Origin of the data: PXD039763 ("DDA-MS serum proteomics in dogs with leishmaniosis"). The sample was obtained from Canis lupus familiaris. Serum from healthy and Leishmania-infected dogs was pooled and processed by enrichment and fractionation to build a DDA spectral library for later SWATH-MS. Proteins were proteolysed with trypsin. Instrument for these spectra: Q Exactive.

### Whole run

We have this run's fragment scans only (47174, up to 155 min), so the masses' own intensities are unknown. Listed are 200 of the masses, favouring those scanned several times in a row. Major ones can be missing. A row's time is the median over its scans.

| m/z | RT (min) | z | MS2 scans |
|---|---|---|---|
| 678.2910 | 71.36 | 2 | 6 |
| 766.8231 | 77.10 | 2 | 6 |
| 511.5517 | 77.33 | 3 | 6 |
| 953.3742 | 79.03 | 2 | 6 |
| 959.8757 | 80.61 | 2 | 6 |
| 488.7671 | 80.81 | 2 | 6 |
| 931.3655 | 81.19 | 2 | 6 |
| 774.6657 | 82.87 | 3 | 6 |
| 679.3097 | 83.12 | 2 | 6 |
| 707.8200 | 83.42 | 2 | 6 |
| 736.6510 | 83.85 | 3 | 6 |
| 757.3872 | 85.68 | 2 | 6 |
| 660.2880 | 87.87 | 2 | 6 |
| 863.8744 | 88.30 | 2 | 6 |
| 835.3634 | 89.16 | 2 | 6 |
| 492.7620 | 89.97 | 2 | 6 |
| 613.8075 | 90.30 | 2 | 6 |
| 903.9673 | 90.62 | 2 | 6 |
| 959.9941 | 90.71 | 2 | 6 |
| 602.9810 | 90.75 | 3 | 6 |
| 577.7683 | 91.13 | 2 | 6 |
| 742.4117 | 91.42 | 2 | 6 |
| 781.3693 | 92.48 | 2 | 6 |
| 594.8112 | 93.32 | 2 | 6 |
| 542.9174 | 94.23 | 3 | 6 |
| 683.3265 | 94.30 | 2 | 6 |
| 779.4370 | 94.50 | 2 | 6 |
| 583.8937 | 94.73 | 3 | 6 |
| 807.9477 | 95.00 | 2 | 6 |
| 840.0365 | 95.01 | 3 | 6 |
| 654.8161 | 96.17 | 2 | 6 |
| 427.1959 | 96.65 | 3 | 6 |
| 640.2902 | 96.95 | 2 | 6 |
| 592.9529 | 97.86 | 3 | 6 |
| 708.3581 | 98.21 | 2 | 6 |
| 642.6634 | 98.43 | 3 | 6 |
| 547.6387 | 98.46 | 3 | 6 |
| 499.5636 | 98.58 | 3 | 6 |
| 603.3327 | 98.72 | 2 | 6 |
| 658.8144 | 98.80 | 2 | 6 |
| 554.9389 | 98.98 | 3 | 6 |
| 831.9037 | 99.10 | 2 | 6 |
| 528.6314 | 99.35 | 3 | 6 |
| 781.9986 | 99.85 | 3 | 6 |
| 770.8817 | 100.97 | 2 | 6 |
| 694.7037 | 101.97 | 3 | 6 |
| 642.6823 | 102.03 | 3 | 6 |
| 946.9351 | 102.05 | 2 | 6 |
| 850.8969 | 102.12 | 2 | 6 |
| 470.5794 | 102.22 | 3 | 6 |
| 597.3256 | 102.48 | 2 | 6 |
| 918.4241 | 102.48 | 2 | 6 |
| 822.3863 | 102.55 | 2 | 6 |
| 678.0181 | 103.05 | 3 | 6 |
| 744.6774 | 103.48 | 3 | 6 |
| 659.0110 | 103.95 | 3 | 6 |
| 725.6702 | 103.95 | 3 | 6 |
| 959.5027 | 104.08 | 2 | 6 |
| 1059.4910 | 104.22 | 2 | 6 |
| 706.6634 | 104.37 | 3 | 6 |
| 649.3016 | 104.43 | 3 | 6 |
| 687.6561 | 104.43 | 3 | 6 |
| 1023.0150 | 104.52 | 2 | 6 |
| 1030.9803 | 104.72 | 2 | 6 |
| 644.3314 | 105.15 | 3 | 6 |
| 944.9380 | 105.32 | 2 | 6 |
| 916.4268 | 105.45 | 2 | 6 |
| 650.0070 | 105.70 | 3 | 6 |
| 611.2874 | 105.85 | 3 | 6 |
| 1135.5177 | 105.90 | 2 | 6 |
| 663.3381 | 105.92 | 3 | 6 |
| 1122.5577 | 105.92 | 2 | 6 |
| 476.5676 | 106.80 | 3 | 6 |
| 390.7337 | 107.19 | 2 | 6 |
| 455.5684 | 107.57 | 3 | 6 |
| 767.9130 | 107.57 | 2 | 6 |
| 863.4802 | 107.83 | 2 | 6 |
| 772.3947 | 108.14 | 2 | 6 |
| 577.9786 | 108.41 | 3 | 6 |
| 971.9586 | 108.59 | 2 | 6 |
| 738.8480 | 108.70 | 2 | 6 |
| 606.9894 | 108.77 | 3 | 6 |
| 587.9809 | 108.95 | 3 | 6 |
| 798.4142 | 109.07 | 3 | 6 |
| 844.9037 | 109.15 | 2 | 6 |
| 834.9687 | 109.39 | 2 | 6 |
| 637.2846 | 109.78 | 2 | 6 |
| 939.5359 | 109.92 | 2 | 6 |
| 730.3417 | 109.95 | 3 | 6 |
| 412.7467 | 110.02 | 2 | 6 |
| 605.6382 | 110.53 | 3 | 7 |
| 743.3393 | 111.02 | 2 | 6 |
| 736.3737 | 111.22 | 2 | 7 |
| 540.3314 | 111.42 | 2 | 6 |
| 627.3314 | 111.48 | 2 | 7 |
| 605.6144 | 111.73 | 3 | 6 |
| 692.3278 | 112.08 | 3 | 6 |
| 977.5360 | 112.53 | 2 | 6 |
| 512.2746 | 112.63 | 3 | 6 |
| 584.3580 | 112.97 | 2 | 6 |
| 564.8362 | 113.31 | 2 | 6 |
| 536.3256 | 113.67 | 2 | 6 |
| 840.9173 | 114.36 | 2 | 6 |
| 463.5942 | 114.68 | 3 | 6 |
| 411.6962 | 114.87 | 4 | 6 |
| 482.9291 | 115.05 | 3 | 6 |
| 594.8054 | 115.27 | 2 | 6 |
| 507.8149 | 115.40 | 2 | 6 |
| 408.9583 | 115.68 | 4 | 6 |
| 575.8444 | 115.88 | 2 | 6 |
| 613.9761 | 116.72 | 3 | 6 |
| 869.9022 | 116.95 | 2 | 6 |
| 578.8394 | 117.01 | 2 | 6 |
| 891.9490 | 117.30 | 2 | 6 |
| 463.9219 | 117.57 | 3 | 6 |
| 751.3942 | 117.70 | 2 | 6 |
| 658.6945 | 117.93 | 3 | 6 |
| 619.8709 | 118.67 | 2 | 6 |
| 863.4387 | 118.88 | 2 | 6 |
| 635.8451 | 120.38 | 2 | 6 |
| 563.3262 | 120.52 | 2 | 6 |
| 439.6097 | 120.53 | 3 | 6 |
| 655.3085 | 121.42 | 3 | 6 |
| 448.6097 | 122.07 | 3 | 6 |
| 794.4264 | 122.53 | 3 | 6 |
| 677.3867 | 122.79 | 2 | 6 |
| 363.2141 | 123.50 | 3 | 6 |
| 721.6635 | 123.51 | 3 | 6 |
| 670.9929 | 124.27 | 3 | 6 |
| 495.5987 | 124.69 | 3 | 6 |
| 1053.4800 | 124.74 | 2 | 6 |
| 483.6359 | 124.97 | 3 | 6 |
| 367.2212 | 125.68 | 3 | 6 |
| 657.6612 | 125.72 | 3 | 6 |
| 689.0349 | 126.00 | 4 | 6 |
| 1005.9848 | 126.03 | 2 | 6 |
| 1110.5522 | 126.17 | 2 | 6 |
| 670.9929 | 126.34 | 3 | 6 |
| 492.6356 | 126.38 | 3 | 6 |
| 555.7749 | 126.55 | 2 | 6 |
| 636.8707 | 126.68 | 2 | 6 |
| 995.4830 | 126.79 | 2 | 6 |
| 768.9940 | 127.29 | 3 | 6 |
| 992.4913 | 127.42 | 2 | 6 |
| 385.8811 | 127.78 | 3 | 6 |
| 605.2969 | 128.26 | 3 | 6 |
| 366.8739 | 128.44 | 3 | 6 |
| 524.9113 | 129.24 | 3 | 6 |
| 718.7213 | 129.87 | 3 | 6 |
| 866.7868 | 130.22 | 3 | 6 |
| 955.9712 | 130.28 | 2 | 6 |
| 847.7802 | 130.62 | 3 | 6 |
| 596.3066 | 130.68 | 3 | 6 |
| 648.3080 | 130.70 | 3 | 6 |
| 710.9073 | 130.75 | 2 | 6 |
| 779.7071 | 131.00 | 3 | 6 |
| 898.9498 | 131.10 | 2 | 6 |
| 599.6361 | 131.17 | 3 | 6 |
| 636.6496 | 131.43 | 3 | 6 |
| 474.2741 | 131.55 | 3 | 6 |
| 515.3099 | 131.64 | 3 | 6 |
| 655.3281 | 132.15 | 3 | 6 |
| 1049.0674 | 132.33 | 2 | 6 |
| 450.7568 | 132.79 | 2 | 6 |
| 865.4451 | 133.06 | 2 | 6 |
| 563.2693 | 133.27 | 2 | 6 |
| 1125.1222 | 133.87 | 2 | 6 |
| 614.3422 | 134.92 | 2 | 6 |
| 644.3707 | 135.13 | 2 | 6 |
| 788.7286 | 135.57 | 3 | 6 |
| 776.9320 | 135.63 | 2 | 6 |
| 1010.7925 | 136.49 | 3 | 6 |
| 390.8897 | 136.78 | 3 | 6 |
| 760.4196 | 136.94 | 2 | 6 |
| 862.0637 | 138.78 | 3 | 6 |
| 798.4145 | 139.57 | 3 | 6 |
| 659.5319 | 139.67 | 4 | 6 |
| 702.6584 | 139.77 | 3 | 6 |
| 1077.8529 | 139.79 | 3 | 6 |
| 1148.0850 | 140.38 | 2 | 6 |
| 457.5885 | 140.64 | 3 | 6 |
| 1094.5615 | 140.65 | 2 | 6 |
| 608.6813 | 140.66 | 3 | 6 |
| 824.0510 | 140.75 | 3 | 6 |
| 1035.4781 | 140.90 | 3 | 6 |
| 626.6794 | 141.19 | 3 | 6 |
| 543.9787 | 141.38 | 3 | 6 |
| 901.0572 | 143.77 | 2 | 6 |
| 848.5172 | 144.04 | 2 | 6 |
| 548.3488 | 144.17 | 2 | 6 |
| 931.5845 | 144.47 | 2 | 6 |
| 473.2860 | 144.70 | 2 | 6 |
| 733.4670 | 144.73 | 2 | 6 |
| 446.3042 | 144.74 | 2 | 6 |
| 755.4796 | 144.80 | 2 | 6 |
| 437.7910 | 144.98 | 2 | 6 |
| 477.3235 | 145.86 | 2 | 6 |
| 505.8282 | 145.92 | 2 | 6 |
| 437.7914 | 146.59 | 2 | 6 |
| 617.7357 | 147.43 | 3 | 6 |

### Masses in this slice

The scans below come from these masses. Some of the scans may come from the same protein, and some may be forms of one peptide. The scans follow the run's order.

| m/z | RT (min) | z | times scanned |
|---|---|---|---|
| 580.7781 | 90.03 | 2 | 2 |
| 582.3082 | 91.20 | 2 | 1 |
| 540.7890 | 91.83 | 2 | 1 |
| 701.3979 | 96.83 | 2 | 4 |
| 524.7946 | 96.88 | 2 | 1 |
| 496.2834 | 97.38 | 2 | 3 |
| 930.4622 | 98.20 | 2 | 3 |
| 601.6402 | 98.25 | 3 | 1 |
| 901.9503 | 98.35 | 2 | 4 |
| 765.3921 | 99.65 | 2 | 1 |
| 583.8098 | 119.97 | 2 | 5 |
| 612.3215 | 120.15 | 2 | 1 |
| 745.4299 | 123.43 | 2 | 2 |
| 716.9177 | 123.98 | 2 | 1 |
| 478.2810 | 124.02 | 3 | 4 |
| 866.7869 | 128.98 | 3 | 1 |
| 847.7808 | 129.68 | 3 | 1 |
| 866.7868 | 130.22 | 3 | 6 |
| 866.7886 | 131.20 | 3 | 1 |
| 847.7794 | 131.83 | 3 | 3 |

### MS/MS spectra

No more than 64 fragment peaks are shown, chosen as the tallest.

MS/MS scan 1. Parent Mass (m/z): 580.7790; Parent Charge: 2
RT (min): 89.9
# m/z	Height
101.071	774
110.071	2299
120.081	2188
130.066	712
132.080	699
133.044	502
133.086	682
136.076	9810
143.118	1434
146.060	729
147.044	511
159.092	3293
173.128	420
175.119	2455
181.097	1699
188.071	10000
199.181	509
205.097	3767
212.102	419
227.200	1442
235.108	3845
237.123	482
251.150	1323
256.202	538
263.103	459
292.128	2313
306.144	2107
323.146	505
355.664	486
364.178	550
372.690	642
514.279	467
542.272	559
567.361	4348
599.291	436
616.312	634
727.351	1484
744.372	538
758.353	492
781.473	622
Peptide matches:
#1 YQLHGQQTW 99%
From: Alpha-1-B glycoprotein (A1BG, A0A8I3MIF9)
Peak assignments:
m/z 101.071: imm(Q)
m/z 110.071: imm(H)
m/z 136.076: imm(Y)
m/z 159.092: imm(W)
m/z 205.097: y1+
m/z 251.150: int(LH)
m/z 292.128: b2+
m/z 306.144: y2+
m/z 323.146: int(HGQ)
m/z 355.664: b6-NH3++
m/z 364.178: b6++
m/z 514.279: a4+
m/z 542.272: b4+
m/z 599.291: b5+
m/z 727.351: b6+

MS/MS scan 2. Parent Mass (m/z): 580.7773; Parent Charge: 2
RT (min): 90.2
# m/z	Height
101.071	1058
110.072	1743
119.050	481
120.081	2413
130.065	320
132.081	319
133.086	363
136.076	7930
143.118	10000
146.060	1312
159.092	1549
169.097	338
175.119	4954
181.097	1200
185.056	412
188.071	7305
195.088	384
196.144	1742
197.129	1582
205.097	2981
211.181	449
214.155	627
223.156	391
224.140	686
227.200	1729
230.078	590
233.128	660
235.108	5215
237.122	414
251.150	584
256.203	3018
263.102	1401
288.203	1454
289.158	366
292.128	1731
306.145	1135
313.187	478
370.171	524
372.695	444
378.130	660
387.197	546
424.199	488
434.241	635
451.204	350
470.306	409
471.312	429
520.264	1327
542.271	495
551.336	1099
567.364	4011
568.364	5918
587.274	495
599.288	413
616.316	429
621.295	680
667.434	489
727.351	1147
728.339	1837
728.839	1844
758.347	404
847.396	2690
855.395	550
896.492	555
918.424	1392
The same precursor as scan 1 and at about the same time. Recurring here: that scan's b2+, b4+, b5+, b6+, y1+ and y2+.
Peptide matches:
#1 YQLHGQQTW 80%
From: Alpha-1-B glycoprotein (A1BG, A0A8I3MIF9), if the peptide is right
Peak assignments:
m/z 101.071: imm(Q)
m/z 110.072: imm(H)
m/z 136.076: imm(Y)
m/z 159.092: imm(W)
m/z 205.097: y1+
m/z 292.128: b2+
m/z 306.145: y2+
m/z 387.197: b3-H2O+
m/z 451.204: int(HGQQ)
m/z 542.271: b4+
m/z 599.288: b5+
m/z 727.351: b6+

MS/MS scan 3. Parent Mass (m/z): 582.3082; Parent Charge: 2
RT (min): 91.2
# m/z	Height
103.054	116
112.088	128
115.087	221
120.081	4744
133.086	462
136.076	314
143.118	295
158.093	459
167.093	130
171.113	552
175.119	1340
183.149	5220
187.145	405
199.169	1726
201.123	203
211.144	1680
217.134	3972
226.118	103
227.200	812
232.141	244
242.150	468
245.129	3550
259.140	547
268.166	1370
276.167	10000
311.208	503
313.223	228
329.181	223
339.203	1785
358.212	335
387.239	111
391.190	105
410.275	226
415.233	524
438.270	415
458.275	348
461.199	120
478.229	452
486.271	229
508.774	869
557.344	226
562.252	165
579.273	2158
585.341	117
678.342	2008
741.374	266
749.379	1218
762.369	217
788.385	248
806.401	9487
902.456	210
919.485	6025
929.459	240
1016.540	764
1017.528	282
Peptide matches:
#1 FPLGAVTSDTR 99%
From: Alpha-1-B glycoprotein (A1BG, A0A8I3MIF9)
Peak assignments:
m/z 112.088: imm(R-NH3)
m/z 120.081: imm(F)
m/z 143.118: int(LG-CO)
m/z 158.093: y1-NH3+
m/z 171.113: int(LG)
m/z 175.119: y1+
m/z 183.149: int(PL-CO)
m/z 201.123: int(VT)
m/z 211.144: int(PL)
m/z 217.134: a2+
m/z 242.150: int(LGA)
m/z 245.129: b2+
m/z 259.140: y2-NH3+
m/z 268.166: int(PLG)
m/z 276.167: y2+
m/z 329.181: int(GAVT)
m/z 339.203: int(PLGA)
m/z 358.212: b3+
m/z 387.239: a4+
m/z 391.190: y3+
m/z 415.233: b4+
m/z 438.270: int(PLGAV)
m/z 458.275: a5+
m/z 461.199: y4-NH3+
m/z 478.229: y4+
m/z 486.271: b5+
m/z 508.774: y10++
m/z 557.344: a6+
m/z 562.252: y5-NH3+
m/z 579.273: y5+
m/z 585.341: b6+
m/z 678.342: y6+
m/z 749.379: y7+
m/z 788.385: y8-H2O+
m/z 806.401: y8+
m/z 902.456: y9-NH3+
m/z 919.485: y9+
m/z 1016.540: y10+

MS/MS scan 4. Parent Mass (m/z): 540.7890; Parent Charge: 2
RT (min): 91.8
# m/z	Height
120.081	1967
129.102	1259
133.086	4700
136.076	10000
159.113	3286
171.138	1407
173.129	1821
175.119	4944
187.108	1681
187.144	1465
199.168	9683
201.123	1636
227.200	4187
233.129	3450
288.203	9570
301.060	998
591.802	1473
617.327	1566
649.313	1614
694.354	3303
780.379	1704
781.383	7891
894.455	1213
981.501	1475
Peptide matches:
#1 VSLSGAYDLR 99%
From: Corticosteroid-binding globulin (SERPINA6, A0A8C0MW95)
Peak assignments:
m/z 136.076: imm(Y)
m/z 159.113: a2+
m/z 173.129: int(SL-CO)
m/z 175.119: y1+
m/z 187.108: b2+
m/z 201.123: int(SL)
m/z 288.203: y2+
m/z 694.354: y6+
m/z 781.383: y7+
m/z 981.501: y9+

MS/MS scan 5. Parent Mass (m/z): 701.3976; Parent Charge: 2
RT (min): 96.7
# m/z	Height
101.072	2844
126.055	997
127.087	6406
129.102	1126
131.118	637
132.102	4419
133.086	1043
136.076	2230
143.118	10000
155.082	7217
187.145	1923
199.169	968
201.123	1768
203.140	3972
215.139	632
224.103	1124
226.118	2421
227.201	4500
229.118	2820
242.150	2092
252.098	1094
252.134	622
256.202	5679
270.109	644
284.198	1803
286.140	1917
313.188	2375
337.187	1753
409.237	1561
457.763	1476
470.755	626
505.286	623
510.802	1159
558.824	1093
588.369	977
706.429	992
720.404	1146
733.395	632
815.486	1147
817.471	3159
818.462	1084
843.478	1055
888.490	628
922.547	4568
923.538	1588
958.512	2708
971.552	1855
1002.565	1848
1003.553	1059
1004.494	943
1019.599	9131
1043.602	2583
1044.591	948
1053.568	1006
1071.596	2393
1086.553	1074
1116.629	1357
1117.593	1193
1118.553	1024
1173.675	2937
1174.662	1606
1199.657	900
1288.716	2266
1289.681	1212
Peptide matches:
#1 IDGPPPRPQLQAL 99%
From: Alpha-1-B glycoprotein (A1BG, A0A8I3MIF9)
Peak assignments:
m/z 101.072: imm(Q)
m/z 132.102: y1+
m/z 201.123: a2+
m/z 203.140: y2+
m/z 229.118: b2+
m/z 252.134: int(GPP)
m/z 270.109: int(DGP)
m/z 286.140: b3+
m/z 313.188: y3-H2O+
m/z 470.755: b9-H2O++
m/z 733.395: b7+
m/z 922.547: y8+
m/z 958.512: b9+
m/z 1002.565: y9-NH3+
m/z 1019.599: y9+
m/z 1043.602: a10+
m/z 1071.596: b10+
m/z 1173.675: y11+
m/z 1199.657: b11+

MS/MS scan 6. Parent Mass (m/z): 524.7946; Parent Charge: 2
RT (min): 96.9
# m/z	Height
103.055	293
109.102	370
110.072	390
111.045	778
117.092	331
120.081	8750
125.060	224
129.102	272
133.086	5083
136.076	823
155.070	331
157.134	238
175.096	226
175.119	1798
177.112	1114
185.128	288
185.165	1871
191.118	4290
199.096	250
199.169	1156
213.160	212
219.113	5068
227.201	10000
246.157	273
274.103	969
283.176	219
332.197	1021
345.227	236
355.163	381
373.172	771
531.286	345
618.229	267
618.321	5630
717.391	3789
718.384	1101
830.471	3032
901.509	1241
Peptide matches:
#1 FALVSE[Carbamidomethyl]VAR 90%
From: Alpha-1-B glycoprotein (A1BG, A0A8I3MIF9)
Peak assignments:
m/z 120.081: imm(F)
m/z 157.134: int(AL-CO)
m/z 175.119: y1+
m/z 185.128: int(AL)
m/z 185.165: int(LV-CO)
m/z 191.118: a2+
m/z 213.160: int(LV)
m/z 219.113: b2+
m/z 246.157: y2+
m/z 274.103: int(SE[Carbamidomethyl])
m/z 332.197: b3+
m/z 345.227: y3+
m/z 355.163: int(VSE[Carbamidomethyl]-H2O)
m/z 373.172: int(VSE[Carbamidomethyl])
m/z 531.286: y4+
m/z 618.321: y5+
m/z 717.391: y6+
m/z 830.471: y7+
m/z 901.509: y8+

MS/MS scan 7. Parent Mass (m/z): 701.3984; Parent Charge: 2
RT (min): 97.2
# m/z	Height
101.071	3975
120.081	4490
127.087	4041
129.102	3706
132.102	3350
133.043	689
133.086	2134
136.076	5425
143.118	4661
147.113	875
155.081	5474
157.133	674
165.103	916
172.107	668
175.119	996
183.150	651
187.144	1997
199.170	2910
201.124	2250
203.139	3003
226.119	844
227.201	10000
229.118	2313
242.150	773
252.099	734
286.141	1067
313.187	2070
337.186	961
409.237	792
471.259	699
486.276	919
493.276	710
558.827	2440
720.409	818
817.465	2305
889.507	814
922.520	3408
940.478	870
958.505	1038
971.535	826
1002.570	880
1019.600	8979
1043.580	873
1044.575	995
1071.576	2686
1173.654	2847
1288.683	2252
The same precursor as scan 5. Shared peaks include that scan's b2+, b3+, b9+, b10+, y1+, y2+, y9+ and y11+.
Peptide matches:
#1 IDGPPPRPQLQAL 99%
From: Alpha-1-B glycoprotein (A1BG, A0A8I3MIF9)
Peak assignments:
m/z 101.071: imm(Q)
m/z 132.102: y1+
m/z 201.124: a2+
m/z 203.139: y2+
m/z 229.118: b2+
m/z 286.141: b3+
m/z 313.187: y3-H2O+
m/z 558.827: y10++
m/z 720.409: int(PRPQLQ)
m/z 958.505: b9+
m/z 1002.570: y9-NH3+
m/z 1019.600: y9+
m/z 1071.576: b10+
m/z 1173.654: y11+
m/z 1288.683: y12+

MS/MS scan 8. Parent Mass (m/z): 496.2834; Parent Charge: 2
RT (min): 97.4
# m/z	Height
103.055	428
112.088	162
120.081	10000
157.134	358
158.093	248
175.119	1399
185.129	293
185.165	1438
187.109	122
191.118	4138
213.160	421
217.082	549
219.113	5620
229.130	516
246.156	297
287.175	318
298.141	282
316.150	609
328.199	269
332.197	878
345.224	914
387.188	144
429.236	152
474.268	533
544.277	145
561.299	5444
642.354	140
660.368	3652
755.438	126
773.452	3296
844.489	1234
Compared with scan 6, the neutral mass is about 57.02 Da lighter. Recurring here: scan 6's b2+, b3+, y1+, y2+ and y3+. Shifted by that mass: that scan's y4+ to 474.268, y5+ to 561.299, y6+ to 660.368, y7+ to 773.452, y8+ to 844.489.
Peptide matches:
#1 FALVSEVAR 99%
From: Alpha-1-B glycoprotein (A1BG, A0A8I3MIF9)
Peak assignments:
m/z 112.088: imm(R-NH3)
m/z 120.081: imm(F)
m/z 157.134: int(AL-CO)
m/z 158.093: y1-NH3+
m/z 175.119: y1+
m/z 185.129: int(AL)
m/z 185.165: int(LV-CO)
m/z 187.109: int(VS)
m/z 191.118: a2+
m/z 213.160: int(LV)
m/z 217.082: int(SE)
m/z 219.113: b2+
m/z 229.130: y2-NH3+
m/z 246.156: y2+
m/z 298.141: int(VSE-H2O)
m/z 316.150: int(VSE)
m/z 328.199: y3-NH3+
m/z 332.197: b3+
m/z 345.224: y3+
m/z 387.188: int(SEVA)
m/z 429.236: int(LVSE)
m/z 474.268: y4+
m/z 544.277: y5-NH3+
m/z 561.299: y5+
m/z 642.354: y6-H2O+
m/z 660.368: y6+
m/z 755.438: y7-H2O+
m/z 773.452: y7+
m/z 844.489: y8+

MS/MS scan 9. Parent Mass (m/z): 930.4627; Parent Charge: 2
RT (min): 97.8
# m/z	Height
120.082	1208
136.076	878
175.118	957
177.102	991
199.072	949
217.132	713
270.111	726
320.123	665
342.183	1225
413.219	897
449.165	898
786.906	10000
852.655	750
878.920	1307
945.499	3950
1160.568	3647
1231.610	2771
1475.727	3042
Peptide matches:
#1 DTAPPFAGSAPSSSLE[Carbamidomethyl]LR 35%
From: Alpha-1-B glycoprotein (A1BG, A0A8I3MIF9), if the peptide is right
Peak assignments:
m/z 120.082: imm(F)
m/z 175.118: y1+
m/z 199.072: b2-H2O+
m/z 270.111: b3-H2O+
m/z 786.906: y15++
m/z 945.499: y8+
m/z 1160.568: y11+
m/z 1231.610: y12+
m/z 1475.727: y14+

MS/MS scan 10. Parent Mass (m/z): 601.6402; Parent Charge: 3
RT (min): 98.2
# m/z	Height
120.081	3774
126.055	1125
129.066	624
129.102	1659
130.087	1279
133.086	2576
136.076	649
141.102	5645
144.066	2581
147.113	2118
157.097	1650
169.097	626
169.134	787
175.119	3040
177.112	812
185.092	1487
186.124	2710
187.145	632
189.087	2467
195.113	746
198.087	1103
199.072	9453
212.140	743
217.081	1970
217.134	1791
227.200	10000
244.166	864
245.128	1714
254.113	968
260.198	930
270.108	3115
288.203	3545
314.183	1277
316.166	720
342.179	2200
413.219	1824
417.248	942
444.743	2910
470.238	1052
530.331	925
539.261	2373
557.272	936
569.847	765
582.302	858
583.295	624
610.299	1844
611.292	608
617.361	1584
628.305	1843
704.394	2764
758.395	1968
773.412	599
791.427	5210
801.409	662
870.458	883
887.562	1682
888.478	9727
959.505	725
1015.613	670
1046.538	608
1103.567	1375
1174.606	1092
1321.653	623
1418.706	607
Peptide matches:
#1 DTAPPFAGSAPSSSLELR 90%
From: Alpha-1-B glycoprotein (A1BG, A0A8I3MIF9)
Peak assignments:
m/z 120.081: imm(F)
m/z 129.066: int(AG)
m/z 141.102: int(AP-CO)
m/z 157.097: int(PS-CO)
m/z 169.097: int(AP)
m/z 175.119: y1+
m/z 185.092: int(PS)
m/z 189.087: a2+
m/z 195.113: int(PP)
m/z 199.072: b2-H2O+
m/z 217.081: b2+
m/z 217.134: int(PF-CO)
m/z 245.128: int(PF)
m/z 270.108: b3-H2O+
m/z 288.203: y2+
m/z 316.166: int(PFA)
m/z 342.179: int(PPF)
m/z 413.219: int(APPF)
m/z 417.248: y3+
m/z 444.743: y8++
m/z 470.238: int(PPFAG)
m/z 530.331: y4+
m/z 557.272: int(PPFAGS)
m/z 617.361: y5+
m/z 704.394: y6+
m/z 758.395: y15++
m/z 773.412: y7-H2O+
m/z 791.427: y7+
m/z 870.458: y8-H2O+
m/z 888.478: y8+
m/z 959.505: y9+
m/z 1046.538: y10+
m/z 1103.567: y11+
m/z 1174.606: y12+

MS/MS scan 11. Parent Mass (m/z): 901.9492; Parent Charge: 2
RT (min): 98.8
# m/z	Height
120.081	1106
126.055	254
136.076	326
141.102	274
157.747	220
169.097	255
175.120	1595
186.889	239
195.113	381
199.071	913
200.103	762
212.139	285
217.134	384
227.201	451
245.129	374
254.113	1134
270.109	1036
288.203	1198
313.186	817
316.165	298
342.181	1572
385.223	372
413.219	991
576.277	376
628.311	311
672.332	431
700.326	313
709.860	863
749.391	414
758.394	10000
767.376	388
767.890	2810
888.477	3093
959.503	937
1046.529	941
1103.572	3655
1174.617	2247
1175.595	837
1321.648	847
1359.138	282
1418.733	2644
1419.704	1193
Same neutral mass as scan 10, at another charge. The peaks in common include that scan's y1+, y2+, y8+, y9+, y10+, y11+, y12+ and y15++.
Peptide matches:
#1 DTAPPFAGSAPSSSLELR 99%
From: Alpha-1-B glycoprotein (A1BG, A0A8I3MIF9)
Peak assignments:
m/z 120.081: imm(F)
m/z 141.102: int(AP-CO)
m/z 169.097: int(AP)
m/z 175.120: y1+
m/z 195.113: int(PP)
m/z 199.071: b2-H2O+
m/z 217.134: int(PF-CO)
m/z 245.129: int(PF)
m/z 270.109: b3-H2O+
m/z 288.203: y2+
m/z 316.165: int(PFA)
m/z 342.181: int(PPF)
m/z 413.219: int(APPF)
m/z 672.332: a7+
m/z 700.326: b7+
m/z 709.860: y14++
m/z 749.391: y15-H2O++
m/z 758.394: y15++
m/z 888.477: y8+
m/z 959.503: y9+
m/z 1046.529: y10+
m/z 1103.572: y11+
m/z 1174.617: y12+
m/z 1418.733: y14+

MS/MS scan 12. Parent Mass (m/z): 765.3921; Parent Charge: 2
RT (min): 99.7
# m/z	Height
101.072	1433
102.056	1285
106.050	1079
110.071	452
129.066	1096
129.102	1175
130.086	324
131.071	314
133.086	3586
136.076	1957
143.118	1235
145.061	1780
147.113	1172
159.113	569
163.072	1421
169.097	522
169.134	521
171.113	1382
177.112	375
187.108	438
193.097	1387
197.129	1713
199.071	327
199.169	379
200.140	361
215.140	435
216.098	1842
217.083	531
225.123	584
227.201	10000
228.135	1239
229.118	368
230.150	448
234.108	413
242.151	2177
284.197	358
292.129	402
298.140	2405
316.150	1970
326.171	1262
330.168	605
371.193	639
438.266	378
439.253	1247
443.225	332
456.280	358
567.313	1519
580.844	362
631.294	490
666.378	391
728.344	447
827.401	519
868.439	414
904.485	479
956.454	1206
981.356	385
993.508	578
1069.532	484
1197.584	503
Peptide matches:
#1 VSELSDPVELQVAGS 99%
From: Alpha-1-B glycoprotein (A1BG, A0A8I3MIF9)
Peak assignments:
m/z 101.072: imm(Q)
m/z 102.056: imm(E)
m/z 106.050: y1+
m/z 145.061: y2-H2O+
m/z 159.113: a2+
m/z 163.072: y2+
m/z 169.097: b2-H2O+
m/z 187.108: b2+
m/z 216.098: y3-H2O+
m/z 228.135: int(VAG)
m/z 234.108: y3+
m/z 298.140: b3-H2O+
m/z 316.150: b3+
m/z 326.171: int(PVE)
m/z 330.168: int(SEL)
m/z 371.193: int(ELQ)
m/z 439.253: int(PVEL)
m/z 443.225: y5-H2O+
m/z 567.313: int(PVELQ)
m/z 631.294: b6+
m/z 666.378: int(PVELQV)
m/z 728.344: b7+
m/z 827.401: b8+
m/z 956.454: b9+
m/z 1069.532: b10+
m/z 1197.584: b11+

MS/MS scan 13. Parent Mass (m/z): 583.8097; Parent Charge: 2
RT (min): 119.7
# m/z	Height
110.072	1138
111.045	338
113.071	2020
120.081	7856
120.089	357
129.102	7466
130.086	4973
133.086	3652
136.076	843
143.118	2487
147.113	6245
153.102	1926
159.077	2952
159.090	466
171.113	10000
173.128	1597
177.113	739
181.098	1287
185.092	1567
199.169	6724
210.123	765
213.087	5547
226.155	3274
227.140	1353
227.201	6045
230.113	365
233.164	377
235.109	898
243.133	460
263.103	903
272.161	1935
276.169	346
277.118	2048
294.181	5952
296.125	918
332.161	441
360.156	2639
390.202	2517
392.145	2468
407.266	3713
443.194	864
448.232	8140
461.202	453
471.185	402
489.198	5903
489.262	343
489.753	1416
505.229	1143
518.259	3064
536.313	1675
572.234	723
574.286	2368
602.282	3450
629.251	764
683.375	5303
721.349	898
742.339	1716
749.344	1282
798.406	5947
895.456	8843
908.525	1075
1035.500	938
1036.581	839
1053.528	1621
Peptide matches:
#1 LGTPDFELFK 99%
From: Alpha-1-B glycoprotein (A1BG, A0A8I3MIF9)
Peak assignments:
m/z 120.081: imm(F)
m/z 129.102: y1-H2O+
m/z 130.086: y1-NH3+
m/z 143.118: a2+
m/z 147.113: y1+
m/z 153.102: b2-H2O+
m/z 159.077: int(GT)
m/z 171.113: b2+
m/z 185.092: int(PD-CO)
m/z 213.087: int(PD)
m/z 235.109: int(DF-CO)
m/z 243.133: int(EL)
m/z 263.103: int(DF)
m/z 272.161: b3+
m/z 276.169: y2-H2O+
m/z 277.118: int(FE)
m/z 294.181: y2+
m/z 360.156: int(PDF)
m/z 390.202: int(FEL)
m/z 392.145: int(DFE)
m/z 407.266: y3+
m/z 448.232: y7++
m/z 461.202: int(TPDF)
m/z 489.198: int(PDFE)
m/z 489.753: y8-H2O++
m/z 505.229: int(DFEL)
m/z 518.259: y9-H2O++
m/z 536.313: y4+
m/z 602.282: int(PDFEL)
m/z 683.375: y5+
m/z 742.339: b7-H2O+
m/z 798.406: y6+
m/z 895.456: y7+
m/z 1053.528: y9+

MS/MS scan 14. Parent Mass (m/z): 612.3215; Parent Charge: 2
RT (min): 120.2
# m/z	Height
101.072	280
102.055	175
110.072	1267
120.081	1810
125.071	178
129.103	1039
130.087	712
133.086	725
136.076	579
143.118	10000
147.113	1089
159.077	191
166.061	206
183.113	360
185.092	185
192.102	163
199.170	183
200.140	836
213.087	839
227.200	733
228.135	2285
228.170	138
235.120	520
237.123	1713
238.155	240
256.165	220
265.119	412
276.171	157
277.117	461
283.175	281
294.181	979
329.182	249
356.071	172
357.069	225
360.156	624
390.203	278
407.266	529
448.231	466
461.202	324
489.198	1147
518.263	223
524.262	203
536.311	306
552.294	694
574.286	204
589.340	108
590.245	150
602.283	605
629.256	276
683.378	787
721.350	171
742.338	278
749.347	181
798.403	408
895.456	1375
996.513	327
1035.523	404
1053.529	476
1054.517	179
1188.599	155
Compared with scan 13, the neutral mass is about 57.02 Da heavier. Recurring here: scan 13's y2+, y3+, y4+, y5+, y6+, y7+, y7++ and y9+. Moved by the same mass: scan 13's b2+ to 228.135, b3+ to 329.182.
Peptide matches:
#1 [Carbamidomethyl]-LGTPDFELFK 85%
From: Alpha-1-B glycoprotein (A1BG, A0A8I3MIF9)
Peak assignments:
m/z 102.055: imm(E)
m/z 120.081: imm(F)
m/z 129.103: y1-H2O+
m/z 130.087: y1-NH3+
m/z 143.118: a1+
m/z 147.113: y1+
m/z 159.077: int(GT)
m/z 185.092: int(PD-CO)
m/z 200.140: a2+
m/z 213.087: int(PD)
m/z 228.135: b2+
m/z 276.171: y2-H2O+
m/z 277.117: int(FE)
m/z 294.181: y2+
m/z 329.182: b3+
m/z 360.156: int(PDF)
m/z 390.203: int(FEL)
m/z 407.266: y3+
m/z 448.231: y7++
m/z 461.202: int(TPDF)
m/z 489.198: int(PDFE)
m/z 518.263: y9-H2O++
m/z 536.311: y4+
m/z 602.283: int(PDFEL)
m/z 683.378: y5+
m/z 749.347: int(PDFELF)
m/z 798.403: y6+
m/z 895.456: y7+
m/z 996.513: y8+
m/z 1035.523: y9-H2O+
m/z 1053.529: y9+

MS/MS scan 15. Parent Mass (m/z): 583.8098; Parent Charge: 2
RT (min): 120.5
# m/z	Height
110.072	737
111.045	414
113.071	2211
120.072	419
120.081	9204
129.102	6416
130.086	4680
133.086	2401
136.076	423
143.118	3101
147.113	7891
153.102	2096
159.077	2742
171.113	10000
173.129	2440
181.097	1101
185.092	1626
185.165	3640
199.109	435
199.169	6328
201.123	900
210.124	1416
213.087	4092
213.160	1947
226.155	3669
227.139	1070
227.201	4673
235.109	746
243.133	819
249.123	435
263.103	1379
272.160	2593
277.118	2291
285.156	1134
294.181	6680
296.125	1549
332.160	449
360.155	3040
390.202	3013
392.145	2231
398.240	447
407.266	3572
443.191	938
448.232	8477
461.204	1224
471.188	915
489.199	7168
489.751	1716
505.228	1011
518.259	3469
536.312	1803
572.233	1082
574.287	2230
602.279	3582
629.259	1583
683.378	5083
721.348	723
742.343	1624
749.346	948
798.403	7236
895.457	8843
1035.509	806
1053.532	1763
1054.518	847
The same precursor as scan 13. Shared peaks include scan 13's y2+, y3+, y4+, y5+, y6+, y7+, y7++ and y9+.
Peptide matches:
#1 LGTPDFELFK 99%
From: Alpha-1-B glycoprotein (A1BG, A0A8I3MIF9)
Peak assignments:
m/z 120.081: imm(F)
m/z 129.102: y1-H2O+
m/z 130.086: y1-NH3+
m/z 143.118: a2+
m/z 147.113: y1+
m/z 153.102: b2-H2O+
m/z 159.077: int(GT)
m/z 171.113: b2+
m/z 181.097: int(TP-H2O)
m/z 185.092: int(PD-CO)
m/z 199.109: int(TP)
m/z 213.087: int(PD)
m/z 235.109: int(DF-CO)
m/z 243.133: int(EL)
m/z 249.123: int(FE-CO)
m/z 263.103: int(DF)
m/z 272.160: b3+
m/z 277.118: int(FE)
m/z 294.181: y2+
m/z 360.155: int(PDF)
m/z 390.202: int(FEL)
m/z 392.145: int(DFE)
m/z 407.266: y3+
m/z 448.232: y7++
m/z 461.204: int(TPDF)
m/z 489.199: int(PDFE)
m/z 489.751: y8-H2O++
m/z 505.228: int(DFEL)
m/z 518.259: y9-H2O++
m/z 536.312: y4+
m/z 602.279: int(PDFEL)
m/z 683.378: y5+
m/z 742.343: b7-H2O+
m/z 749.346: int(PDFELF)
m/z 798.403: y6+
m/z 895.457: y7+
m/z 1035.509: y9-H2O+
m/z 1053.532: y9+

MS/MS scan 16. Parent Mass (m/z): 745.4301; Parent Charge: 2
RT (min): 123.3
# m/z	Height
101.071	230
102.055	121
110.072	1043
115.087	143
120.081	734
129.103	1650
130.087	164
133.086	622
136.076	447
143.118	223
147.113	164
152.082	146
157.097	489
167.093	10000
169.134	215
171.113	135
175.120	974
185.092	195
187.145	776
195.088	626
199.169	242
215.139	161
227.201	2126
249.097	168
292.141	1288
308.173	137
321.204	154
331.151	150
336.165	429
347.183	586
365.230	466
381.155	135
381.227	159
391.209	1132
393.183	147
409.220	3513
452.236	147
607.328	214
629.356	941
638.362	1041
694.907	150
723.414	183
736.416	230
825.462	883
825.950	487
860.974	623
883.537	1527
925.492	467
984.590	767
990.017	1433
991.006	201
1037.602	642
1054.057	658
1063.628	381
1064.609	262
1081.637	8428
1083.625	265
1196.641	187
Peptide matches:
#1 TLH[Carbamidomethyl]PTPGTLVQLR 90%
From: Alpha-1-B glycoprotein (A1BG, A0A8I3MIF9)
Peak assignments:
m/z 101.071: imm(Q)
m/z 110.072: imm(H)
m/z 175.120: y1+
m/z 187.145: a2+
m/z 215.139: b2+
m/z 292.141: int(H[Carbamidomethyl]P)
m/z 308.173: int(LH[Carbamidomethyl])
m/z 365.230: y6++
m/z 381.227: a3+
m/z 391.209: b3-H2O+
m/z 409.220: b3+
m/z 629.356: y11-H2O++
m/z 638.362: y11++
m/z 694.907: y12++
m/z 736.416: p-H2O++
m/z 883.537: y8+
m/z 984.590: y9+
m/z 1063.628: y10-H2O+
m/z 1064.609: y10-NH3+
m/z 1081.637: y10+

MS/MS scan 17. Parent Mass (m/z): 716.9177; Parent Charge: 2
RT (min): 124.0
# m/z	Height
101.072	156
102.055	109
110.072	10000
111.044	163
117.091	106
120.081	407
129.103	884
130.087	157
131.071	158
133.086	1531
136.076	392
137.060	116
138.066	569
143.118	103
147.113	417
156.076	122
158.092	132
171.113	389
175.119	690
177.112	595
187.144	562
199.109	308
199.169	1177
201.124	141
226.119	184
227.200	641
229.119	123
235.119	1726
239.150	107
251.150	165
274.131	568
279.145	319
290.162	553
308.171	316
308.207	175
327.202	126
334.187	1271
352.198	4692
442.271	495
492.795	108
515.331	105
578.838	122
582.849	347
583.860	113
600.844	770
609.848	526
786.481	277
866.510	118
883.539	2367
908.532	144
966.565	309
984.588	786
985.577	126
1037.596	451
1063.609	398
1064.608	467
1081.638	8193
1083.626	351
Against scan 16, this peptide measures about 57.02 Da lighter. Shared peaks include scan 16's y1+, y8+, y9+ and y10+. Shifted by that mass, divided by the ion's charge: scan 16's b3+ to 352.198, y11++ to 609.848.
Peptide matches:
#1 TLHPTPGTLVQLR 99%
From: Alpha-1-B glycoprotein (A1BG, A0A8I3MIF9)
Peak assignments:
m/z 101.072: imm(Q)
m/z 110.072: imm(H)
m/z 158.092: y1-NH3+
m/z 171.113: int(PT-CO)
m/z 175.119: y1+
m/z 187.144: a2+
m/z 199.109: int(PT)
m/z 235.119: int(HP)
m/z 251.150: int(LH)
m/z 334.187: b3-H2O+
m/z 352.198: b3+
m/z 442.271: y8++
m/z 492.795: y9++
m/z 515.331: y4+
m/z 600.844: y11-H2O++
m/z 609.848: y11++
m/z 786.481: y7+
m/z 866.510: y8-NH3+
m/z 883.539: y8+
m/z 966.565: y9-H2O+
m/z 984.588: y9+
m/z 1064.608: y10-NH3+
m/z 1081.638: y10+

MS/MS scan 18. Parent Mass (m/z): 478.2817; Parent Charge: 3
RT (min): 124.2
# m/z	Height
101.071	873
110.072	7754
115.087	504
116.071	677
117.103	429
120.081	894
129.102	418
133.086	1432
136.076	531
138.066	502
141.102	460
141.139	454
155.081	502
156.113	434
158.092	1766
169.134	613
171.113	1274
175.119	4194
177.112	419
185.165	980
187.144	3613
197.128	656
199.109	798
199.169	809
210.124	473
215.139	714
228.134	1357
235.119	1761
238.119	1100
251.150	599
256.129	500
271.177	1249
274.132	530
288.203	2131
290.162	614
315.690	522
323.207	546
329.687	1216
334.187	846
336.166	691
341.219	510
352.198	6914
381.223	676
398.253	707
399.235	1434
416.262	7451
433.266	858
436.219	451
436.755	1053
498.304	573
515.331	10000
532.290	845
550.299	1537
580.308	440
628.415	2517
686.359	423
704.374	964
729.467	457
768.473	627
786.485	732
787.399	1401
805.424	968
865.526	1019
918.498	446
Same neutral mass as scan 17, at another charge and at about the same time. Shared peaks include scan 17's b3+, y1+, y4+ and y7+.
Peptide matches:
#1 TLHPTPGTLVQLR 99%
From: Alpha-1-B glycoprotein (A1BG, A0A8I3MIF9)
Peak assignments:
m/z 101.071: imm(Q)
m/z 110.072: imm(H)
m/z 155.081: int(PG)
m/z 158.092: y1-NH3+
m/z 171.113: int(PT-CO)
m/z 175.119: y1+
m/z 187.144: a2+
m/z 197.128: b2-H2O+
m/z 199.109: int(PT)
m/z 215.139: b2+
m/z 228.134: int(VQ)
m/z 235.119: int(HP)
m/z 238.119: int(TPG-H2O)
m/z 251.150: int(LH)
m/z 256.129: int(TPG)
m/z 271.177: y2-NH3+
m/z 288.203: y2+
m/z 334.187: b3-H2O+
m/z 336.166: int(HPT)
m/z 341.219: int(LVQ)
m/z 352.198: b3+
m/z 398.253: y3-H2O+
m/z 399.235: y3-NH3+
m/z 416.262: y3+
m/z 433.266: y8-H2O++
m/z 498.304: y4-NH3+
m/z 515.331: y4+
m/z 532.290: b5-H2O+
m/z 550.299: b5+
m/z 628.415: y5+
m/z 686.359: b7-H2O+
m/z 704.374: b7+
m/z 729.467: y6+
m/z 768.473: y7-H2O+
m/z 786.485: y7+
m/z 805.424: b8+
m/z 865.526: y8-H2O+
m/z 918.498: b9+

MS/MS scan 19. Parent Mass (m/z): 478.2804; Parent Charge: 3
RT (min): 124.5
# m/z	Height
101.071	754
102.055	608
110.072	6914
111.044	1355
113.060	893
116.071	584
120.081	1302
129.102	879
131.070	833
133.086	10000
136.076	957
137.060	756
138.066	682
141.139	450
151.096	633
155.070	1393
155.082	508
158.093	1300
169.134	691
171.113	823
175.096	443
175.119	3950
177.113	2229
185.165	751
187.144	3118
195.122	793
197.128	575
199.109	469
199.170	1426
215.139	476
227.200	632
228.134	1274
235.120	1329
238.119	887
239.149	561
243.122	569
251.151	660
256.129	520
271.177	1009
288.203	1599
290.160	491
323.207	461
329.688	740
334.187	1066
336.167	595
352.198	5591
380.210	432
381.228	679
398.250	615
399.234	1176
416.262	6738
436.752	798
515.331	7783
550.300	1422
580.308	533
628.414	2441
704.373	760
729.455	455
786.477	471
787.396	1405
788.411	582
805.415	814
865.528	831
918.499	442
Same neutral mass as scan 17, at another charge and at about the same time. Recurring here: scan 17's b3+, y1+, y4+ and y7+.
Peptide matches:
#1 TLHPTPGTLVQLR 99%
From: Alpha-1-B glycoprotein (A1BG, A0A8I3MIF9)
Peak assignments:
m/z 101.071: imm(Q)
m/z 110.072: imm(H)
m/z 155.082: int(PG)
m/z 158.093: y1-NH3+
m/z 171.113: int(PT-CO)
m/z 175.119: y1+
m/z 187.144: a2+
m/z 197.128: b2-H2O+
m/z 199.109: int(PT)
m/z 215.139: b2+
m/z 228.134: int(VQ)
m/z 235.120: int(HP)
m/z 238.119: int(TPG-H2O)
m/z 251.151: int(LH)
m/z 256.129: int(TPG)
m/z 271.177: y2-NH3+
m/z 288.203: y2+
m/z 334.187: b3-H2O+
m/z 336.167: int(HPT)
m/z 352.198: b3+
m/z 398.250: y3-H2O+
m/z 399.234: y3-NH3+
m/z 416.262: y3+
m/z 515.331: y4+
m/z 550.300: b5+
m/z 628.414: y5+
m/z 704.373: b7+
m/z 729.455: y6+
m/z 786.477: y7+
m/z 805.415: b8+
m/z 865.528: y8-H2O+
m/z 918.499: b9+

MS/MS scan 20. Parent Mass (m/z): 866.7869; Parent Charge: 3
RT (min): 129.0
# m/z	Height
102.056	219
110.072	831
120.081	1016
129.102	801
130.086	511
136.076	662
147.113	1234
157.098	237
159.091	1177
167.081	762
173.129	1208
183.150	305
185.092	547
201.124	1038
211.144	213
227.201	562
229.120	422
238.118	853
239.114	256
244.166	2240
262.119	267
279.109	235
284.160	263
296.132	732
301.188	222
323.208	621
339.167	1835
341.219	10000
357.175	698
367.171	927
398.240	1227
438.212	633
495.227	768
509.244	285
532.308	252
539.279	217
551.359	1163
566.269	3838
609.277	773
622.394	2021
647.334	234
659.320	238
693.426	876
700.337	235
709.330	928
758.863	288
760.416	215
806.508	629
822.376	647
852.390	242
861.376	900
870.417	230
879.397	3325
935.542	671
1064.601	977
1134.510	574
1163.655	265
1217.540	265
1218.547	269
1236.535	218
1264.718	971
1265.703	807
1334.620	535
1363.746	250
Peptide matches:
#1 [Carbamidomethyl]-THAAGAPSEPSATVTVEELAAPLPPK 40%
#2 TH[Carbamidomethyl]AAGAPSEPSATVTVEELAAPLPPK 35%
The peaks do not settle the modification site.
From: Alpha-1-B glycoprotein (A1BG, A0A8I3MIF9), if the peptide is right
Peak assignments, assuming the first:
m/z 102.056: imm(E)
m/z 110.072: imm(H)
m/z 129.102: y1-H2O+
m/z 130.086: y1-NH3+
m/z 147.113: y1+
m/z 157.098: int(PS-CO)
m/z 167.081: int(PS-H2O)
m/z 173.129: int(TV-CO)
m/z 183.150: int(PL-CO)
m/z 185.092: int(PS)
m/z 201.124: int(TV)
m/z 211.144: int(PL)
m/z 229.120: int(VE)
m/z 239.114: b5-H2O++
m/z 244.166: y2+
m/z 296.132: b2+
m/z 323.208: y3-H2O+
m/z 341.219: y3+
m/z 357.175: int(PSAT)
m/z 367.171: b3+
m/z 438.212: b4+
m/z 495.227: b5+
m/z 551.359: y5+
m/z 566.269: b6+
m/z 609.277: b13-H2O++
m/z 622.394: y6+
m/z 693.426: y7+
m/z 709.330: b15-H2O++
m/z 758.863: b16-H2O++
m/z 806.508: y8+
m/z 861.376: b9-H2O+
m/z 879.397: b9+
m/z 935.542: y9+
m/z 1064.601: y10+
m/z 1134.510: b12+
m/z 1163.655: y11+
m/z 1217.540: b13-H2O+
m/z 1218.547: b13-H2O+ isotope
m/z 1264.718: y12+
m/z 1334.620: b14+

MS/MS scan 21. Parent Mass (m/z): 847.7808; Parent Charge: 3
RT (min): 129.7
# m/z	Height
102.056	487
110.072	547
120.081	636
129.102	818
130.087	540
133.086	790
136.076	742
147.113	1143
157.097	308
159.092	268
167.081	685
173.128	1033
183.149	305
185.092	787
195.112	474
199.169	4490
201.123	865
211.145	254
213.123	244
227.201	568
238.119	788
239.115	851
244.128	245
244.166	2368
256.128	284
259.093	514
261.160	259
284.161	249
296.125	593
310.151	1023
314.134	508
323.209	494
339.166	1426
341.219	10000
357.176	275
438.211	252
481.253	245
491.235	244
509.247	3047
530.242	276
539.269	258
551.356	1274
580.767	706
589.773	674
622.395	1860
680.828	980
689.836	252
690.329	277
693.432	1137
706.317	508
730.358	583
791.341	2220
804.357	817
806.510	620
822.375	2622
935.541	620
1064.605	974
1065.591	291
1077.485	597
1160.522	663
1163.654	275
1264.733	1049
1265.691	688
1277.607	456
Peptide matches:
#1 THAAGAPSEPSATVTVEELAAPLPPK 99%
From: Alpha-1-B glycoprotein (A1BG, A0A8I3MIF9)
Peak assignments:
m/z 102.056: imm(E)
m/z 110.072: imm(H)
m/z 129.102: y1-H2O+
m/z 130.087: y1-NH3+
m/z 147.113: y1+
m/z 157.097: int(PS-CO)
m/z 167.081: int(PS-H2O)
m/z 173.128: int(TV-CO)
m/z 183.149: int(PL-CO)
m/z 185.092: int(PS)
m/z 195.112: int(PP)
m/z 201.123: int(TV)
m/z 211.145: int(PL)
m/z 238.119: int(APS-H2O)
m/z 239.115: b2+
m/z 244.166: y2+
m/z 256.128: int(APS)
m/z 259.093: int(EE)
m/z 296.125: int(PSE-H2O)
m/z 310.151: b3+
m/z 314.134: int(PSE)
m/z 323.209: y3-H2O+
m/z 341.219: y3+
m/z 357.176: int(PSAT)
m/z 438.211: b5+
m/z 481.253: a6+
m/z 491.235: b6-H2O+
m/z 509.247: b6+
m/z 530.242: b12-H2O++
m/z 551.356: y5+
m/z 580.767: b13-H2O++
m/z 589.773: b13++
m/z 622.395: y6+
m/z 680.828: b15-H2O++
m/z 689.836: b15++
m/z 693.432: y7+
m/z 730.358: b16-H2O++
m/z 804.357: b9-H2O+
m/z 806.510: y8+
m/z 822.375: b9+
m/z 935.541: y9+
m/z 1064.605: y10+
m/z 1077.485: b12+
m/z 1160.522: b13-H2O+
m/z 1163.654: y11+
m/z 1264.733: y12+
m/z 1277.607: b14+

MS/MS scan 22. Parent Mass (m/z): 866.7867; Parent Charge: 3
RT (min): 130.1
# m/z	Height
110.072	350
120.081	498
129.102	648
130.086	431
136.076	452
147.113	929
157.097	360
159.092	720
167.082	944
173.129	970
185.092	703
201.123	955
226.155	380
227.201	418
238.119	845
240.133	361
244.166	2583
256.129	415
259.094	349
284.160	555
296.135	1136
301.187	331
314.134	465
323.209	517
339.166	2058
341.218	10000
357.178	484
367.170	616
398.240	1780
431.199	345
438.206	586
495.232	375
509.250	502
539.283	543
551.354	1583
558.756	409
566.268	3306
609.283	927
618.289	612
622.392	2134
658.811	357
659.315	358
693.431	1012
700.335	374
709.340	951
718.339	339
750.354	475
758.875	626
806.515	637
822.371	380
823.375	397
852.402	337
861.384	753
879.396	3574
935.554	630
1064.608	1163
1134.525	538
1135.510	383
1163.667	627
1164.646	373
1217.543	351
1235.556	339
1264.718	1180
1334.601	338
Peptide matches:
#1 TH[Carbamidomethyl]AAGAPSEPSATVTVEELAAPLPPK 40%
#2 [Carbamidomethyl]-THAAGAPSEPSATVTVEELAAPLPPK 35%
The peaks do not settle the modification site.
From: Alpha-1-B glycoprotein (A1BG, A0A8I3MIF9), if the peptide is right
Peak assignments, assuming the first:
m/z 110.072: imm(H)
m/z 129.102: y1-H2O+
m/z 130.086: y1-NH3+
m/z 147.113: y1+
m/z 157.097: int(PS-CO)
m/z 167.082: int(PS-H2O)
m/z 173.129: int(TV-CO)
m/z 185.092: int(PS)
m/z 201.123: int(TV)
m/z 226.155: y2-H2O+
m/z 238.119: int(APS-H2O)
m/z 240.133: int(AAP)
m/z 244.166: y2+
m/z 256.129: int(APS)
m/z 259.094: int(EE)
m/z 296.135: b2+
m/z 314.134: int(PSE)
m/z 323.209: y3-H2O+
m/z 341.218: y3+
m/z 357.178: int(PSAT)
m/z 367.170: b3+
m/z 431.199: b9-H2O++
m/z 438.206: b4+
m/z 495.232: b5+
m/z 551.354: y5+
m/z 558.756: b12-H2O++
m/z 566.268: b6+
m/z 609.283: b13-H2O++
m/z 618.289: b13++
m/z 622.392: y6+
m/z 658.811: b14-H2O++
m/z 659.315: b14-H2O++ isotope
m/z 693.431: y7+
m/z 709.340: b15-H2O++
m/z 718.339: b15++
m/z 750.354: b8+
m/z 758.875: b16-H2O++
m/z 806.515: y8+
m/z 861.384: b9-H2O+
m/z 879.396: b9+
m/z 935.554: y9+
m/z 1064.608: y10+
m/z 1134.525: b12+
m/z 1163.667: y11+
m/z 1217.543: b13-H2O+
m/z 1235.556: b13+
m/z 1264.718: y12+

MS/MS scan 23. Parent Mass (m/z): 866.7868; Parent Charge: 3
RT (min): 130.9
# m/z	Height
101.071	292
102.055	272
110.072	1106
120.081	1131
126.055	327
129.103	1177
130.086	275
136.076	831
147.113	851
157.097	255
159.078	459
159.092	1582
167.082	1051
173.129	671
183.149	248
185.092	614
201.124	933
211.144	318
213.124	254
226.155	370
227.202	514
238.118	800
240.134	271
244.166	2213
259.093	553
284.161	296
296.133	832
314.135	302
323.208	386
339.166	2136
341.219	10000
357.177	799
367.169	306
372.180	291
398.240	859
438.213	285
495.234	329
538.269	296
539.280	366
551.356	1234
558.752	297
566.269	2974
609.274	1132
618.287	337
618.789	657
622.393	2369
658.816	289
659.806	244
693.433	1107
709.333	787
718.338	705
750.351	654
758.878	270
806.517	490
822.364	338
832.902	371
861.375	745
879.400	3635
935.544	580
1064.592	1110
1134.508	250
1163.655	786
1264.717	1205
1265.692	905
Peptide matches:
#1 [Carbamidomethyl]-THAAGAPSEPSATVTVEELAAPLPPK 50%
#2 TH[Carbamidomethyl]AAGAPSEPSATVTVEELAAPLPPK 40%
The peaks do not settle the modification site.
From: Alpha-1-B glycoprotein (A1BG, A0A8I3MIF9)
Peak assignments, assuming the first:
m/z 102.055: imm(E)
m/z 110.072: imm(H)
m/z 129.103: y1-H2O+
m/z 130.086: y1-NH3+
m/z 147.113: y1+
m/z 157.097: int(PS-CO)
m/z 159.078: b1+
m/z 167.082: int(PS-H2O)
m/z 173.129: int(TV-CO)
m/z 183.149: int(PL-CO)
m/z 185.092: int(PS)
m/z 201.124: int(TV)
m/z 211.144: int(PL)
m/z 226.155: y2-H2O+
m/z 240.134: int(AAP)
m/z 244.166: y2+
m/z 259.093: int(EE)
m/z 296.133: b2+
m/z 314.135: int(PSE)
m/z 323.208: y3-H2O+
m/z 341.219: y3+
m/z 357.177: int(PSAT)
m/z 367.169: b3+
m/z 372.180: int(EEL)
m/z 438.213: b4+
m/z 495.234: b5+
m/z 551.356: y5+
m/z 558.752: b12-H2O++
m/z 566.269: b6+
m/z 609.274: b13-H2O++
m/z 618.287: b13++
m/z 622.393: y6+
m/z 658.816: b14-H2O++
m/z 693.433: y7+
m/z 709.333: b15-H2O++
m/z 718.338: b15++
m/z 750.351: b8+
m/z 758.878: b16-H2O++
m/z 806.517: y8+
m/z 861.375: b9-H2O+
m/z 879.400: b9+
m/z 935.544: y9+
m/z 1064.592: y10+
m/z 1134.508: b12+
m/z 1163.655: y11+
m/z 1264.717: y12+

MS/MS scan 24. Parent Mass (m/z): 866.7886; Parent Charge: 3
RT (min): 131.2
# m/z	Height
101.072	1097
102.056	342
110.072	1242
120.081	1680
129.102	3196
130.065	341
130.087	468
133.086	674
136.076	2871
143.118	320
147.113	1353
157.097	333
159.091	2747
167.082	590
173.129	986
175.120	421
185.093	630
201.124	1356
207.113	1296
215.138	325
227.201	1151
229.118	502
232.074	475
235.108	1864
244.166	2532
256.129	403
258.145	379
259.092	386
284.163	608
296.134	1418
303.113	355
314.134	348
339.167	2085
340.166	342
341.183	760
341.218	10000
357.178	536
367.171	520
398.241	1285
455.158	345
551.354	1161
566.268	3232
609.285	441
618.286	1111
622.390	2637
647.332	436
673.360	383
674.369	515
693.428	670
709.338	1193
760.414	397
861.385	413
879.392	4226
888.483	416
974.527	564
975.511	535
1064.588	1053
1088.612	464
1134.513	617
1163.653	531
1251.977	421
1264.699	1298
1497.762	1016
Relative to scan 21, this peptide measures about 57.02 Da heavier. Recurring here: that scan's y1+, y2+, y3+, y5+, y6+, y7+, y10+ and y11+. Shifted by that mass: that scan's b2+ to 296.134, b3+ to 367.171, b6+ to 566.268, b9+ to 879.392, b12+ to 1134.513.
Peptide matches:
#1 TH[Carbamidomethyl]AAGAPSEPSATVTVEELAAPLPPK 55%
#2 [Carbamidomethyl]-THAAGAPSEPSATVTVEELAAPLPPK 20%
The peaks do not settle the modification site.
From: Alpha-1-B glycoprotein (A1BG, A0A8I3MIF9), if the peptide is right
Peak assignments, assuming the first:
m/z 102.056: imm(E)
m/z 110.072: imm(H)
m/z 129.102: y1-H2O+
m/z 130.087: y1-NH3+
m/z 147.113: y1+
m/z 157.097: int(PS-CO)
m/z 167.082: int(PS-H2O)
m/z 173.129: int(TV-CO)
m/z 185.093: int(PS)
m/z 201.124: int(TV)
m/z 229.118: int(VE)
m/z 244.166: y2+
m/z 256.129: int(APS)
m/z 259.092: int(EE)
m/z 296.134: b2+
m/z 314.134: int(PSE)
m/z 341.218: y3+
m/z 357.178: int(PSAT)
m/z 367.171: b3+
m/z 551.354: y5+
m/z 566.268: b6+
m/z 609.285: b13-H2O++
m/z 618.286: b13++
m/z 622.390: y6+
m/z 693.428: y7+
m/z 709.338: b15-H2O++
m/z 861.385: b9-H2O+
m/z 879.392: b9+
m/z 1064.588: y10+
m/z 1134.513: b12+
m/z 1163.653: y11+
m/z 1264.699: y12+

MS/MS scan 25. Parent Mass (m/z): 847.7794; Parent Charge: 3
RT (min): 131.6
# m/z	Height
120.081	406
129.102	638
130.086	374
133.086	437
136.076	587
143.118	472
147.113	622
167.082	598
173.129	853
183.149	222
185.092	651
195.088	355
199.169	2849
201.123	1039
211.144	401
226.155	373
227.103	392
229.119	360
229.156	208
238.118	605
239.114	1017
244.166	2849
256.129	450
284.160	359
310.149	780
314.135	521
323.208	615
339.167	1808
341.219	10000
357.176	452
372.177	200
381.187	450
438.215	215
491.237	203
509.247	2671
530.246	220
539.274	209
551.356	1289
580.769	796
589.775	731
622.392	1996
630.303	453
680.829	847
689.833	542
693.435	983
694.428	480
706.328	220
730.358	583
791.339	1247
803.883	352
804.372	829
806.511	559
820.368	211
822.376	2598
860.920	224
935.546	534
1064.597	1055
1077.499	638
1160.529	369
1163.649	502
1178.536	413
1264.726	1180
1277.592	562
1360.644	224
Same precursor as scan 21, but 2 min later. Recurring here: that scan's y5+, y6+, y7+, y8+, y9+, y10+, y11+ and y12+.
Peptide matches:
#1 THAAGAPSEPSATVTVEELAAPLPPK 99%
From: Alpha-1-B glycoprotein (A1BG, A0A8I3MIF9)
Peak assignments:
m/z 129.102: y1-H2O+
m/z 130.086: y1-NH3+
m/z 147.113: y1+
m/z 167.082: int(PS-H2O)
m/z 173.129: int(TV-CO)
m/z 183.149: int(PL-CO)
m/z 185.092: int(PS)
m/z 201.123: int(TV)
m/z 211.144: int(PL)
m/z 226.155: y2-H2O+
m/z 227.103: int(EP)
m/z 229.119: int(VE)
m/z 238.118: int(APS-H2O)
m/z 239.114: b2+
m/z 244.166: y2+
m/z 256.129: int(APS)
m/z 310.149: b3+
m/z 314.135: int(PSE)
m/z 323.208: y3-H2O+
m/z 341.219: y3+
m/z 357.176: int(PSAT)
m/z 372.177: int(EEL)
m/z 381.187: b4+
m/z 438.215: b5+
m/z 491.237: b6-H2O+
m/z 509.247: b6+
m/z 530.246: b12-H2O++
m/z 551.356: y5+
m/z 580.769: b13-H2O++
m/z 589.775: b13++
m/z 622.392: y6+
m/z 630.303: b14-H2O++
m/z 680.829: b15-H2O++
m/z 689.833: b15++
m/z 693.435: y7+
m/z 730.358: b16-H2O++
m/z 803.883: b17++
m/z 804.372: b9-H2O+
m/z 806.511: y8+
m/z 822.376: b9+
m/z 935.546: y9+
m/z 1064.597: y10+
m/z 1077.499: b12+
m/z 1160.529: b13-H2O+
m/z 1163.649: y11+
m/z 1178.536: b13+
m/z 1264.726: y12+
m/z 1277.592: b14+
m/z 1360.644: b15-H2O+

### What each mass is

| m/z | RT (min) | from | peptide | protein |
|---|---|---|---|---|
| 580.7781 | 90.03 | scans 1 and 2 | YQLHGQQTW | A1BG |
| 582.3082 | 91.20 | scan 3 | FPLGAVTSDTR | A1BG |
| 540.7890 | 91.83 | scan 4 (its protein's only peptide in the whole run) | VSLSGAYDLR | SERPINA6 (rests on one peptide) |
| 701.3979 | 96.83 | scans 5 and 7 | IDGPPPRPQLQAL | A1BG |
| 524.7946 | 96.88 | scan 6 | FALVSE[Carbamidomethyl]VAR | A1BG |
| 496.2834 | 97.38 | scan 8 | FALVSEVAR | A1BG |
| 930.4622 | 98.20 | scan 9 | DTAPPFAGSAPSSSLE[Carbamidomethyl]LR (only a guess) | A1BG, if the peptide is right |
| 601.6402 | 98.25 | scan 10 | DTAPPFAGSAPSSSLELR | A1BG |
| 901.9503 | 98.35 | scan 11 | DTAPPFAGSAPSSSLELR | A1BG |
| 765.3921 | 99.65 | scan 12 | VSELSDPVELQVAGS | A1BG |
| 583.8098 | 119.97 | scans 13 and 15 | LGTPDFELFK | A1BG |
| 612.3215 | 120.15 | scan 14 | [Carbamidomethyl]-LGTPDFELFK | A1BG |
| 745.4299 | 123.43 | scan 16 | TLH[Carbamidomethyl]PTPGTLVQLR | A1BG |
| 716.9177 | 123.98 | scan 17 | TLHPTPGTLVQLR | A1BG |
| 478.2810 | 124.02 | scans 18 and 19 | TLHPTPGTLVQLR | A1BG |
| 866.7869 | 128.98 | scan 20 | [Carbamidomethyl]-THAAGAPSEPSATVTVEELAAPLPPK (only a guess) | A1BG, if the peptide is right |
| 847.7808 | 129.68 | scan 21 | THAAGAPSEPSATVTVEELAAPLPPK | A1BG |
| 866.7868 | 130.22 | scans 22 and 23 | [Carbamidomethyl]-THAAGAPSEPSATVTVEELAAPLPPK (site uncertain) | A1BG |
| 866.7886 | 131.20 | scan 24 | TH[Carbamidomethyl]AAGAPSEPSATVTVEELAAPLPPK (uncertain) | A1BG, if the peptide is right |
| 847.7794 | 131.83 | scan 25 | THAAGAPSEPSATVTVEELAAPLPPK | A1BG |

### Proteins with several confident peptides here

- Scans 1, 3, 5, 6, 7, 8, 10, 11, 12, 13, 14, 15, 16, 17, 18, 19, 21, 23 and 25: 9 peptides of Alpha-1-B glycoprotein (A1BG, A0A8I3MIF9). These scans cover residues 144-153, 172-182, 280-305, 375-383, 410-422, 432-440, 476-506 and 583-597 of its 597 residues. Scans 2, 9, 20, 22 and 24 may belong here too.